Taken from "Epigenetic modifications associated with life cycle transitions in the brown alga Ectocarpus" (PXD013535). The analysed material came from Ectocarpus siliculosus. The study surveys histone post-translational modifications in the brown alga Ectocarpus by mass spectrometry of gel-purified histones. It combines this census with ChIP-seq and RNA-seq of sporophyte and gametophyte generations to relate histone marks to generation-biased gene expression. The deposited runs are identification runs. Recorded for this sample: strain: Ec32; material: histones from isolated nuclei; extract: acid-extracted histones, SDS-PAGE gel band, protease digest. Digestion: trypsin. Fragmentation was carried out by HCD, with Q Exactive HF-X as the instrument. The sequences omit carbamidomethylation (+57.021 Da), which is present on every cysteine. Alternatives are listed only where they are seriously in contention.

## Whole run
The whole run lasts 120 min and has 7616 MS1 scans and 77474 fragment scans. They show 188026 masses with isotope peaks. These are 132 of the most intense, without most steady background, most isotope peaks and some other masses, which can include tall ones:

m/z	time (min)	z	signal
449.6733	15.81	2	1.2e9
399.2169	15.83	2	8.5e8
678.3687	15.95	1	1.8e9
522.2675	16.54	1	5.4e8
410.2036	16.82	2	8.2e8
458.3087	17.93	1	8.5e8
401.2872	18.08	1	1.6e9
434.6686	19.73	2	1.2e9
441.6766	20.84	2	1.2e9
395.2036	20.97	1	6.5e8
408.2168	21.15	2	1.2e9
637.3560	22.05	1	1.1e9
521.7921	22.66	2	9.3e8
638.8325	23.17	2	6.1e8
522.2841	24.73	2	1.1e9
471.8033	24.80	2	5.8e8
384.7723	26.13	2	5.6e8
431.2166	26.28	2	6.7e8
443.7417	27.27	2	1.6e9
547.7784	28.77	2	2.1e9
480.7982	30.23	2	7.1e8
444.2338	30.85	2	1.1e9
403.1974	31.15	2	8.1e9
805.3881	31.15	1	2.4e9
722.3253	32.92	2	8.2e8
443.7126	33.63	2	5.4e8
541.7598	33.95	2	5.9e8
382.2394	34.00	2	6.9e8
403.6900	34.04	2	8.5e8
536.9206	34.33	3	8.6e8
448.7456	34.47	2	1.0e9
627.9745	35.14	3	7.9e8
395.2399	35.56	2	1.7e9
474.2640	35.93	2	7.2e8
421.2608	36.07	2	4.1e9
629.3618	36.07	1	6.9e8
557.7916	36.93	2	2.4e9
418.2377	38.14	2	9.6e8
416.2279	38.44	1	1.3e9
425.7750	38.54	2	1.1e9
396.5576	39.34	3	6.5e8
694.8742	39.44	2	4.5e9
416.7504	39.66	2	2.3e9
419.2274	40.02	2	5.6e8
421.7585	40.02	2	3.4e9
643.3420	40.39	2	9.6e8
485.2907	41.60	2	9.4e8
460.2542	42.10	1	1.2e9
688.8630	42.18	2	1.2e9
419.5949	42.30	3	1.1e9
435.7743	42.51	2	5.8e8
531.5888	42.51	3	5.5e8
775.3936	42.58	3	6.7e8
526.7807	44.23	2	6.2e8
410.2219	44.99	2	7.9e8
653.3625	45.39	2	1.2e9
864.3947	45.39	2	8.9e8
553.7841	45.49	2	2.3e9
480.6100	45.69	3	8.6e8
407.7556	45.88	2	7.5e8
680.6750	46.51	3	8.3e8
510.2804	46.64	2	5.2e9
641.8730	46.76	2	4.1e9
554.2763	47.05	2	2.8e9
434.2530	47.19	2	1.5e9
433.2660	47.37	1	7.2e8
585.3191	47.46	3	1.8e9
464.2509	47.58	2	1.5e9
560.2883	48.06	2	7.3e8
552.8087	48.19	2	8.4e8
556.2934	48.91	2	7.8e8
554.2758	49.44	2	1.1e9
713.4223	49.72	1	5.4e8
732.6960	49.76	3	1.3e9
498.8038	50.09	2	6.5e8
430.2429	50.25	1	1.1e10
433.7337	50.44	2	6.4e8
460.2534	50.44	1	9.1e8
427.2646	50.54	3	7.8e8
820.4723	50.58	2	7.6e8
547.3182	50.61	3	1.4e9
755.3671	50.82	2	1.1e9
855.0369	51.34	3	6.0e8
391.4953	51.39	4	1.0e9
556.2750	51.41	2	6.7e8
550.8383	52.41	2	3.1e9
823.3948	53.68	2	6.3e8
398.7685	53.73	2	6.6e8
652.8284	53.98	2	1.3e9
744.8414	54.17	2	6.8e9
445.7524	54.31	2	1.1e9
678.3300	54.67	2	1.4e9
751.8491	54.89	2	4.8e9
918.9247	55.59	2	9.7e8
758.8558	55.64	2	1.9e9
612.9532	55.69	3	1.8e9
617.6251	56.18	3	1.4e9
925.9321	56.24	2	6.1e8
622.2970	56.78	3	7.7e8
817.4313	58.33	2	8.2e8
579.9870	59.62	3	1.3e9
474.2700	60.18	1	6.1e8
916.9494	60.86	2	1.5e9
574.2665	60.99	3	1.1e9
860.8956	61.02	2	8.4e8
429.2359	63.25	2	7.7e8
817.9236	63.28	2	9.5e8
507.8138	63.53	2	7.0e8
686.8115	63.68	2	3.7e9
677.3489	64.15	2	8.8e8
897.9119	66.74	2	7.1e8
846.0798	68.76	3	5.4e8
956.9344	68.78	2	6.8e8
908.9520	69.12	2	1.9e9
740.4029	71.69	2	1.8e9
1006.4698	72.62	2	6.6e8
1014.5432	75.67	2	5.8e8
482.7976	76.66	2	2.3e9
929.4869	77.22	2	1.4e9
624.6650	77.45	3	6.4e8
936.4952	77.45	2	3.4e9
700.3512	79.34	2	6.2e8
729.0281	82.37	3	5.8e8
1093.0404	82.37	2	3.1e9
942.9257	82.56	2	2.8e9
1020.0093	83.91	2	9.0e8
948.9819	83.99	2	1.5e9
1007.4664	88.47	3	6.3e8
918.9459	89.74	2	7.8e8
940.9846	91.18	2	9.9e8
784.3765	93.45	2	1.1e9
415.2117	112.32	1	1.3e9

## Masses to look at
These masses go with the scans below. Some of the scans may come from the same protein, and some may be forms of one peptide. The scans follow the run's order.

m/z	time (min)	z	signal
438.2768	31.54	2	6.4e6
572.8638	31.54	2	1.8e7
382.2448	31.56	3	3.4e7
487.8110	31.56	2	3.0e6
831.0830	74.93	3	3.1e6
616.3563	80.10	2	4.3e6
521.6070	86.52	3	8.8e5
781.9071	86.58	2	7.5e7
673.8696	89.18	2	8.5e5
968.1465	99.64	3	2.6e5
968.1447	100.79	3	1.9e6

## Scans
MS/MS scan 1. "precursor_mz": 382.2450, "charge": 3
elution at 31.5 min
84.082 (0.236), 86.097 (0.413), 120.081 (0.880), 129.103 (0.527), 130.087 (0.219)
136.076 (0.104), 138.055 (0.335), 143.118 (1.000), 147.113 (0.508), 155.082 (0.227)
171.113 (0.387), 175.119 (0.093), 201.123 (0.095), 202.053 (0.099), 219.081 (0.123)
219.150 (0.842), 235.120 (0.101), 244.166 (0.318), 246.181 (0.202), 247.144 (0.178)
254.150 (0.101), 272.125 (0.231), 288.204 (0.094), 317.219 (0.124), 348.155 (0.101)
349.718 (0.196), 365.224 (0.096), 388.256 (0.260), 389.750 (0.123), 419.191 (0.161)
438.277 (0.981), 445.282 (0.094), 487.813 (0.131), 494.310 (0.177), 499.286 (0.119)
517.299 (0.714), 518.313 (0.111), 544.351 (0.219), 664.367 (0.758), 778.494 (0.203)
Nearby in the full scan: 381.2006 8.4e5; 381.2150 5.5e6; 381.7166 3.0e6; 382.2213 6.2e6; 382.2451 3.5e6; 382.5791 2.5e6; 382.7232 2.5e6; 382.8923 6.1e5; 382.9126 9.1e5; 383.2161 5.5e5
Peak labels: [(147.11, "y1"), (494.31, "y4"), (778.49, "y7"), (389.75, "y7 2+"), (438.28, "y8 2+"), (487.81, "y9 2+"), (544.35, "y10 2+"), (171.11, "b2"), (129.10, "y1-H2O"), (130.09, "y1-NH3"), (143.12, "a2"), (254.15, "VPG internal"), (84.08, "immonium K-NH3"), (86.10, "immonium L/I")]
Best candidate: GIVPGVKPHLK
Estimated confidence: 0.99
Next best: none
Protein: fructose-bisphosphate aldolase (FBA1, D7FPZ7)
Probable co-eluting peptide: VFEAAVK, charge 2, m/z 382.22; its peaks: y2 246.18, b2 247.14, y3 317.22, y4 388.26, y5 517.30, y6 664.37

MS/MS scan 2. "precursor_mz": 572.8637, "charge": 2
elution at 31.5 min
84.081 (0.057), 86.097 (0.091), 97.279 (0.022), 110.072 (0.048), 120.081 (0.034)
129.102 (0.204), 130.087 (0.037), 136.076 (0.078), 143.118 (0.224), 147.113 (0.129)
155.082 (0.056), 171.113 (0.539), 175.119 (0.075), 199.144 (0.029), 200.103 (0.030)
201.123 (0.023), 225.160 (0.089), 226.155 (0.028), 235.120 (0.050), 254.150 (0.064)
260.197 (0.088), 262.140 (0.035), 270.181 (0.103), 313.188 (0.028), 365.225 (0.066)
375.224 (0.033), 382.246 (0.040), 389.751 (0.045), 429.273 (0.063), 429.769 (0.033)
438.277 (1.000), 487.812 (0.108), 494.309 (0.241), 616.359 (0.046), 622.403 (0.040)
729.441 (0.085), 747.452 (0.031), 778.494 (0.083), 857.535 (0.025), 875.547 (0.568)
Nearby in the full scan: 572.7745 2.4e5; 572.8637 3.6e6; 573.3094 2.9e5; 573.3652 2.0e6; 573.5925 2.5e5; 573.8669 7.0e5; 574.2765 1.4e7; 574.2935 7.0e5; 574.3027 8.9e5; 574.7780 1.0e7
Same neutral mass as scan 1, in a different charge state and at about the same time. The peaks in common include that scan's b2, y1, y4, y7, y7 2+, y8 2+ and y9 2+.
Peak labels: [(147.11, "y1"), (260.20, "y2"), (494.31, "y4"), (622.40, "y5"), (778.49, "y7"), (389.75, "y7 2+"), (875.55, "y8"), (438.28, "y8 2+"), (487.81, "y9 2+"), (171.11, "b2"), (270.18, "b3"), (129.10, "y1-H2O"), (130.09, "y1-NH3"), (143.12, "a2"), (155.08, "PG internal"), (226.16, "KP internal"), (235.12, "PH internal"), (254.15, "VPG internal"), (382.25, "PGVK internal"), (616.36, "PGVKPH internal"), (84.08, "immonium K-NH3"), (86.10, "immonium L/I"), (110.07, "immonium H")]
Best candidate: GIVPGVKPHLK
Estimated confidence: 0.99
Next best: none
Protein: fructose-bisphosphate aldolase (FBA1, D7FPZ7)

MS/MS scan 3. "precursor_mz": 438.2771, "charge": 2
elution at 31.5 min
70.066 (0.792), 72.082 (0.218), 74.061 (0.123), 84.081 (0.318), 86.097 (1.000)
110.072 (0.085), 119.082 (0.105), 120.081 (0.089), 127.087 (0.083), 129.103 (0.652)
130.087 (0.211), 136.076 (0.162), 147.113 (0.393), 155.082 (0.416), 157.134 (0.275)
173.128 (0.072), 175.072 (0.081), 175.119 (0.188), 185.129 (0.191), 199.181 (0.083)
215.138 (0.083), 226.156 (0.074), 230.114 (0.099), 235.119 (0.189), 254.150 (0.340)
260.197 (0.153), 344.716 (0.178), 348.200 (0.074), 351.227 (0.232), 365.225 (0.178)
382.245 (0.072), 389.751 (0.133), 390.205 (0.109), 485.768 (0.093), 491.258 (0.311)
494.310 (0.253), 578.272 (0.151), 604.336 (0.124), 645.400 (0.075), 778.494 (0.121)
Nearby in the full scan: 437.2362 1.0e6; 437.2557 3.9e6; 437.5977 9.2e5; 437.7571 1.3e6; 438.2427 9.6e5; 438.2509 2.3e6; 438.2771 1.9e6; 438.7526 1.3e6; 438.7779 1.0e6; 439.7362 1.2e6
Relative to scan 2, this peptide measures about 269.17 Da lighter. The two peak together, so the shorter may have broken off the longer in the ion source. Shared peaks include that scan's y1, y2, y4, y7 and y7 2+.
Peak labels: [(147.11, "y1"), (260.20, "y2"), (494.31, "y4"), (778.49, "y7"), (389.75, "y7 2+"), (155.08, "b2"), (254.15, "b3"), (382.25, "b4"), (365.23, "b7 2+"), (129.10, "y1-H2O"), (130.09, "y1-NH3"), (127.09, "a2"), (226.16, "a3"), (235.12, "PH internal"), (70.07, "immonium P"), (72.08, "immonium V"), (84.08, "immonium K-NH3"), (86.10, "immonium L/I"), (110.07, "immonium H")]
Best candidate: PGVKPHLK
Estimated confidence: 0.99
Next best: none
Protein: fructose-bisphosphate aldolase (FBA1, D7FPZ7)

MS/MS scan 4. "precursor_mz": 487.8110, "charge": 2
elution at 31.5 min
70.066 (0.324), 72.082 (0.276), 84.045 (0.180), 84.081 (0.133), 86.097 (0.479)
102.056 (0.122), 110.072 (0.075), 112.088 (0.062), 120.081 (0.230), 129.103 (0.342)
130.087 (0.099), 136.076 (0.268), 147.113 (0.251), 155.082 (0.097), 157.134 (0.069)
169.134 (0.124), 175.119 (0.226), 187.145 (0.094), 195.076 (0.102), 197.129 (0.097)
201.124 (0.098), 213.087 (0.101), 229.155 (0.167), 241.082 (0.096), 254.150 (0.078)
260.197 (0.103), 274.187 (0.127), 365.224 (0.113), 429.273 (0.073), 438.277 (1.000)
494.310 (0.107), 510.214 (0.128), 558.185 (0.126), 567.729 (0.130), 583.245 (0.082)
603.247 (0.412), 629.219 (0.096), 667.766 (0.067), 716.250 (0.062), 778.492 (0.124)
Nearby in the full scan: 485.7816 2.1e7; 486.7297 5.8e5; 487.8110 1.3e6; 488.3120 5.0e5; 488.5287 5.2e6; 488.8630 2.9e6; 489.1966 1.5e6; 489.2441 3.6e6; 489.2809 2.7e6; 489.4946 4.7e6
Against scan 3, the neutral mass is about 99.07 Da heavier. The two peak together, so the shorter may have broken off the longer in the ion source. Recurring here: that scan's y1, y2, y4 and y7. Shifted by that mass: that scan's b2 to 254.15 (b3 here).
Peak labels: [(147.11, "y1"), (260.20, "y2"), (494.31, "y4"), (778.49, "y7"), (438.28, "y8 2+"), (197.13, "b2"), (254.15, "b3"), (129.10, "y1-H2O"), (130.09, "y1-NH3"), (169.13, "a2"), (155.08, "PG internal"), (70.07, "immonium P"), (72.08, "immonium V"), (84.08, "immonium K-NH3"), (86.10, "immonium L/I"), (110.07, "immonium H")]
Best candidate: VPGVKPHLK
Estimated confidence: 0.99
Next best: none
Protein: fructose-bisphosphate aldolase (FBA1, D7FPZ7)

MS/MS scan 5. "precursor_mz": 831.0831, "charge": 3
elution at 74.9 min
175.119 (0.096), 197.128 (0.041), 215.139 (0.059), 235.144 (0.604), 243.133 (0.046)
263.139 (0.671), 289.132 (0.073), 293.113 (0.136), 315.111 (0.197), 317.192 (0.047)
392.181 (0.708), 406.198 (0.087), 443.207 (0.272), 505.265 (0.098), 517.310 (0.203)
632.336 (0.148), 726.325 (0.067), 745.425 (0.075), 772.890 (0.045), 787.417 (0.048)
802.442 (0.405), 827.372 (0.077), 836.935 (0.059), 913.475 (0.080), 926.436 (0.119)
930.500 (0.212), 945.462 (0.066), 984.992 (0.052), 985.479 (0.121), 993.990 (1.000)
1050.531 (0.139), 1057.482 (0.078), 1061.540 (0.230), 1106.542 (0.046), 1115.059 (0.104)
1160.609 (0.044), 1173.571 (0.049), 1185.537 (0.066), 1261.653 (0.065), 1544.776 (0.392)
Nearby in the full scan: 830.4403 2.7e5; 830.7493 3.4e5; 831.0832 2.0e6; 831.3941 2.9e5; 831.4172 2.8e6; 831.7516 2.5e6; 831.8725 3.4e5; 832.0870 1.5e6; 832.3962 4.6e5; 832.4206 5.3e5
Peak labels: [(175.12, "y1"), (317.19, "y3"), (517.31, "y5"), (632.34, "y6"), (745.43, "y7"), (802.44, "y8"), (930.50, "y9"), (1061.54, "y10"), (1160.61, "y11"), (1261.65, "y12"), (1544.78, "y15"), (772.89, "y15 2+"), (836.94, "y16 2+"), (945.46, "y18 2+"), (993.99, "y19 2+"), (1050.53, "y20 2+"), (1115.06, "y21 2+"), (263.14, "b2"), (392.18, "b3"), (505.27, "b4"), (913.48, "y9-NH3"), (984.99, "y19-H2O 2+"), (985.48, "y19-NH3 2+"), (1106.54, "y21-NH3 2+"), (235.14, "a2"), (215.14, "EL-CO internal"), (243.13, "EL internal"), (289.13, "CK internal"), (293.11, "YE internal"), (315.11, "PGC internal"), (406.20, "YEL internal"), (443.21, "PGCK internal")]
Best candidate: VYELPGCKPGETVMQGLDSLAAR
Estimated confidence: 0.99
Next best: none
Protein: fructose-bisphosphate aldolase (FBA1, D7FPZ7)

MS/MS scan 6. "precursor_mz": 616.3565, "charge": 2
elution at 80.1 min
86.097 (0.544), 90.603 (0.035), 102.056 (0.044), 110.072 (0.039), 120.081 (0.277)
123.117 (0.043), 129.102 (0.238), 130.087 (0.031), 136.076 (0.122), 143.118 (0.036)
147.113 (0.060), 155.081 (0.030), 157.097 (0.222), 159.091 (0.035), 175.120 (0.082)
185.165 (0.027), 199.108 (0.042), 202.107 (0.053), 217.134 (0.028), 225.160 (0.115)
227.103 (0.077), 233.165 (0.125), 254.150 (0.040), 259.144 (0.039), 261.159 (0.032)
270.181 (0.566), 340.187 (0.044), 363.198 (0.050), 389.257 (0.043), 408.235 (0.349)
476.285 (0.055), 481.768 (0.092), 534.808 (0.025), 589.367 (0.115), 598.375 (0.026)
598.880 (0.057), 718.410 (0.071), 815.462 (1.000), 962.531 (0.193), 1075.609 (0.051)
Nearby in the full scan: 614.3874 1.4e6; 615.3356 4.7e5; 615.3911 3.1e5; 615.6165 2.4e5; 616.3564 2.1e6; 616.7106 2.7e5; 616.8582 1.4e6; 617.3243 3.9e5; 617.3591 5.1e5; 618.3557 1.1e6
Peak labels: [(175.12, "y1"), (363.20, "y3"), (476.29, "y4"), (589.37, "y5"), (718.41, "y6"), (815.46, "y7"), (408.24, "y7 2+"), (962.53, "y8"), (481.77, "y8 2+"), (1075.61, "y9"), (157.10, "b2"), (270.18, "b3"), (129.10, "a2"), (199.11, "PE-CO internal"), (227.10, "PE internal"), (233.17, "LF-CO internal"), (261.16, "LF internal"), (340.19, "PEL internal"), (86.10, "immonium L/I"), (102.06, "immonium E"), (120.08, "immonium F")]
Best candidate: GVLFPELLTSR
Estimated confidence: 0.99
Next best: none
Protein: fructose-bisphosphate aldolase (FBA1, D7FPZ7)

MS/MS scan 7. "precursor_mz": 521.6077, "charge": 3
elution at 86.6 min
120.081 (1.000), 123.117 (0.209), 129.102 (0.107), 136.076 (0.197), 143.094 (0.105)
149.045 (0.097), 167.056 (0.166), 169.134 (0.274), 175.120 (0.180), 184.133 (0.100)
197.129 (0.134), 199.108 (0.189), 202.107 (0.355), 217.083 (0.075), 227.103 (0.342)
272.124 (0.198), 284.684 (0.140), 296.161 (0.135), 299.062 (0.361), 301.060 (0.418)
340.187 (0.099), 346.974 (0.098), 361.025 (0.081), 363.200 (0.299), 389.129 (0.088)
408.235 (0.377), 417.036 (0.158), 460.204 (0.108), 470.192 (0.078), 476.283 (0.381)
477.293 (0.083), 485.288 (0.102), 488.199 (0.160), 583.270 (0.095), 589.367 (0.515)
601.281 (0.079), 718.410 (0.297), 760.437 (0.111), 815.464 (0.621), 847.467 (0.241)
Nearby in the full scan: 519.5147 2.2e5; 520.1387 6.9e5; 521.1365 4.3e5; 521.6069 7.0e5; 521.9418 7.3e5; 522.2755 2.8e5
Compared with scan 6, this peptide measures about 331.10 Da heavier. Shared peaks include scan 6's y1, y3, y4, y5, y6, y7 and y7 2+. Moved by the same mass: scan 6's b2 to 488.20 (b5 here), b3 to 601.28 (b6 here).
Peak labels: [(175.12, "y1"), (363.20, "y3"), (476.28, "y4"), (589.37, "y5"), (718.41, "y6"), (815.46, "y7"), (408.24, "y7 2+"), (217.08, "b2"), (389.13, "b4"), (488.20, "b5"), (601.28, "b6"), (470.19, "b5-H2O"), (583.27, "b6-H2O"), (460.20, "a5"), (199.11, "PE-CO internal"), (227.10, "PE internal"), (272.12, "DGV internal"), (340.19, "PEL internal"), (120.08, "immonium F")]
Best candidate: TDDGVLFPELLTSR
Estimated confidence: 0.99
Next best: none
Protein: fructose-bisphosphate aldolase (FBA1, D7FPZ7)

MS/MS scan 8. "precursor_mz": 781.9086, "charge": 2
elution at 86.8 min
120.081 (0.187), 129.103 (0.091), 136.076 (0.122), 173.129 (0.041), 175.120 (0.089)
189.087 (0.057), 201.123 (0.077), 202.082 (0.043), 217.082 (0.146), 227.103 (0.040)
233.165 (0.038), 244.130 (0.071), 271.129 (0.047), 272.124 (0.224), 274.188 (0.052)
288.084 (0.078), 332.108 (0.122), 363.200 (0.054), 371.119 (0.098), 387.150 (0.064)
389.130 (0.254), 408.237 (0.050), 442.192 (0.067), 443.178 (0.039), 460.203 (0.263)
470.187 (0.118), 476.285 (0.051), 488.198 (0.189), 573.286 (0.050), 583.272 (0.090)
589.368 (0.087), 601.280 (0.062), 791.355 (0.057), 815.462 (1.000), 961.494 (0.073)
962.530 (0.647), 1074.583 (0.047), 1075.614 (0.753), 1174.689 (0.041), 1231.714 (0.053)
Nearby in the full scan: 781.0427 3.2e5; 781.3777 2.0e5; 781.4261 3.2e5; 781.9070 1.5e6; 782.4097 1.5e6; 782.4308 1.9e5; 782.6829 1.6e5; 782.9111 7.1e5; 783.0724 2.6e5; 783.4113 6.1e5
The same neutral mass as scan 7, in a different charge state and at about the same time. The peaks in common include that scan's b5, b6, y1, y3, y4, y5, y7 and y7 2+.
Peak labels: [(175.12, "y1"), (363.20, "y3"), (476.29, "y4"), (589.37, "y5"), (815.46, "y7"), (408.24, "y7 2+"), (962.53, "y8"), (1075.61, "y9"), (1174.69, "y10"), (1231.71, "y11"), (217.08, "b2"), (332.11, "b3"), (389.13, "b4"), (488.20, "b5"), (601.28, "b6"), (371.12, "b4-H2O"), (470.19, "b5-H2O"), (583.27, "b6-H2O"), (189.09, "a2"), (460.20, "a5"), (573.29, "a6"), (227.10, "PE internal"), (272.12, "DGV internal"), (288.08, "DDG internal"), (387.15, "DDGV internal"), (120.08, "immonium F")]
Best candidate: TDDGVLFPELLTSR
Estimated confidence: 0.99
Next best: none
Protein: fructose-bisphosphate aldolase (FBA1, D7FPZ7)

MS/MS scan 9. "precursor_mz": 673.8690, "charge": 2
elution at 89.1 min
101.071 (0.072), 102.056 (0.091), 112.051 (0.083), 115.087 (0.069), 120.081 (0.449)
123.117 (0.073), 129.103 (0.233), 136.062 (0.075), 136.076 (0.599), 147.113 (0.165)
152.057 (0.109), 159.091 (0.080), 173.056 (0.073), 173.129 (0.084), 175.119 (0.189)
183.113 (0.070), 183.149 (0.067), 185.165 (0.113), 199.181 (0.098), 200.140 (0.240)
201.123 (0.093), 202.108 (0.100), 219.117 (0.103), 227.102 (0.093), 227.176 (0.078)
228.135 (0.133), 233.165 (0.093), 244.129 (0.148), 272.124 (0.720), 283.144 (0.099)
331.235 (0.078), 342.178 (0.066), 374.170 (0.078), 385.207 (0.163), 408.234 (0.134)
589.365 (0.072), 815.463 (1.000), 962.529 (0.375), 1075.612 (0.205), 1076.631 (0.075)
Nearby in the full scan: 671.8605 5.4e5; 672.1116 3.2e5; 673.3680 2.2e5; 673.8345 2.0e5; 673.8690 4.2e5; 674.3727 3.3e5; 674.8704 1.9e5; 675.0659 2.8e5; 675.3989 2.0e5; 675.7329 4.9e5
Against scan 6, the neutral mass is about 115.03 Da heavier. The peaks in common include that scan's y1, y5, y7, y7 2+, y8 and y9. Moved by the same mass: scan 6's b2 to 272.12 (b3 here), b3 to 385.21 (b4 here).
Peak labels: [(175.12, "y1"), (589.37, "y5"), (815.46, "y7"), (408.23, "y7 2+"), (962.53, "y8"), (1075.61, "y9"), (173.06, "b2"), (272.12, "b3"), (385.21, "b4"), (244.13, "a3"), (199.18, "LL-CO internal"), (227.10, "PE internal"), (227.18, "LL internal"), (374.17, "FPE internal"), (102.06, "immonium E"), (120.08, "immonium F")]
Best candidate: DGVLFPELLTSR
Estimated confidence: 0.99
Next best: none
Protein: fructose-bisphosphate aldolase (FBA1, D7FPZ7)

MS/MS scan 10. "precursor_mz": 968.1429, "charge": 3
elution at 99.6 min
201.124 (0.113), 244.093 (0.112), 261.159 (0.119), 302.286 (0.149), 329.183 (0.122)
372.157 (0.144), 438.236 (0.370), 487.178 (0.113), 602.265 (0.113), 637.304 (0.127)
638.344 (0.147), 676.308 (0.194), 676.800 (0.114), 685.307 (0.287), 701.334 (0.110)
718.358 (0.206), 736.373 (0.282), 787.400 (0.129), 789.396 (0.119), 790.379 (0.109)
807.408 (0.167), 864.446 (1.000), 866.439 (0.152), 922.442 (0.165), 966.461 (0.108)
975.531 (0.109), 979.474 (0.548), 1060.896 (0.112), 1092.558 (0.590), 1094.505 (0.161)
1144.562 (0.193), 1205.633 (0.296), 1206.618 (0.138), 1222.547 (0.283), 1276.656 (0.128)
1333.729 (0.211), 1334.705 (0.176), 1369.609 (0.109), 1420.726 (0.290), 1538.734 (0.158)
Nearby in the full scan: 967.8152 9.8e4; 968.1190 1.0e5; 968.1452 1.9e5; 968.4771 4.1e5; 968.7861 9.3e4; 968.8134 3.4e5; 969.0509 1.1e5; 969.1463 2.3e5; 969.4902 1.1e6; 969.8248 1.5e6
Peak labels: [(438.24, "y3"), (638.34, "y5"), (864.45, "y7"), (1092.56, "y9"), (1205.63, "y10"), (1276.66, "y11"), (1420.73, "y13"), (637.30, "b5"), (736.37, "b6"), (807.41, "b7"), (922.44, "b8"), (979.47, "b9"), (1222.55, "b11"), (1369.61, "b12"), (372.16, "b3-NH3"), (718.36, "b6-H2O"), (789.40, "b7-H2O"), (790.38, "b7-NH3"), (201.12, "TV internal"), (244.09, "DQ internal"), (261.16, "LF internal"), (329.18, "LSGA internal")]
Best candidate: QM[Oxidation]LFTVAN[Deamidated]GDQFLSGAILDPETVYQK
Estimated confidence: 0.90
Next best: QM[Oxidation]LFTVANGDQ[Deamidated]FLSGAILDPETVYQK, 0.05
Protein: fructose-bisphosphate aldolase (FBA1, D7FPZ7)

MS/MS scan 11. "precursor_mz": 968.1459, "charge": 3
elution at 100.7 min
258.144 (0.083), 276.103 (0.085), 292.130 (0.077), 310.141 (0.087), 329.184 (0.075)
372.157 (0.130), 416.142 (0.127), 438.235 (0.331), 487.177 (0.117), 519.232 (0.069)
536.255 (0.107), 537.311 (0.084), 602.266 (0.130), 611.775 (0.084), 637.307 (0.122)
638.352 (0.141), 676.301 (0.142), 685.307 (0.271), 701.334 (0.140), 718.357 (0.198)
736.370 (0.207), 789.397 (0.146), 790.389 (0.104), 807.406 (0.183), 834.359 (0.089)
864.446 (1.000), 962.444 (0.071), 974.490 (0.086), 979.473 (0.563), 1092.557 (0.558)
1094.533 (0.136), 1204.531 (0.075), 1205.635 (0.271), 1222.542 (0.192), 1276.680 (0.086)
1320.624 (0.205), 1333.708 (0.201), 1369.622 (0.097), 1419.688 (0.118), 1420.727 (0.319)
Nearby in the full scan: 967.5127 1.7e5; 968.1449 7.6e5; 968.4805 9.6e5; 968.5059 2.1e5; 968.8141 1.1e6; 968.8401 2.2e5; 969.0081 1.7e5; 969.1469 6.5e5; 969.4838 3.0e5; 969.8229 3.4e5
The same precursor as scan 10. Shared peaks include that scan's b12, y3, y5, y7, y9, y10, y11 and y13.
Peak labels: [(438.24, "y3"), (537.31, "y4"), (638.35, "y5"), (864.45, "y7"), (1092.56, "y9"), (1205.64, "y10"), (1276.68, "y11"), (1333.71, "y12"), (1420.73, "y13"), (276.10, "b2"), (536.26, "b4"), (637.31, "b5"), (736.37, "b6"), (807.41, "b7"), (979.47, "b9"), (1222.54, "b11"), (1369.62, "b12"), (258.14, "y2-NH3"), (372.16, "b3-NH3"), (519.23, "b4-NH3"), (718.36, "b6-H2O"), (789.40, "b7-H2O"), (790.39, "b7-NH3"), (962.44, "b9-NH3"), (1204.53, "b11-H2O"), (292.13, "YQ internal"), (329.18, "LSGA internal"), (416.14, "N[Deamidated]GDQ internal")]
Best candidate: QM[Oxidation]LFTVAN[Deamidated]GDQFLSGAILDPETVYQK
Estimated confidence: 0.80
Next best: QM[Oxidation]LFTVANGDQ[Deamidated]FLSGAILDPETVYQK, 0.10
Protein: fructose-bisphosphate aldolase (FBA1, D7FPZ7)

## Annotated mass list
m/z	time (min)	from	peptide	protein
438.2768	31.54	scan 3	PGVKPHLK	FBA1
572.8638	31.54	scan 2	GIVPGVKPHLK	FBA1
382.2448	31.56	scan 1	GIVPGVKPHLK	FBA1
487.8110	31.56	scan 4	VPGVKPHLK	FBA1
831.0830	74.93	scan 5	VYELPGCKPGETVMQGLDSLAAR	FBA1
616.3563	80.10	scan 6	GVLFPELLTSR	FBA1
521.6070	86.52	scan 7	TDDGVLFPELLTSR	FBA1
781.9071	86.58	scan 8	TDDGVLFPELLTSR	FBA1
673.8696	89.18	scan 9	DGVLFPELLTSR	FBA1
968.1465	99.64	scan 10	QM[Oxidation]LFTVAN[Deamidated]GDQFLSGAILDPETVYQK (site uncertain)	FBA1
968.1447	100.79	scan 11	QM[Oxidation]LFTVAN[Deamidated]GDQFLSGAILDPETVYQK (site uncertain)	FBA1

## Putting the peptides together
- Scans 1, 2, 3, 4, 5, 6, 7, 8, 9, 10 and 11: 8 peptides of fructose-bisphosphate aldolase (FBA1, D7FPZ7). These scans cover residues 116-189 of its 413 residues.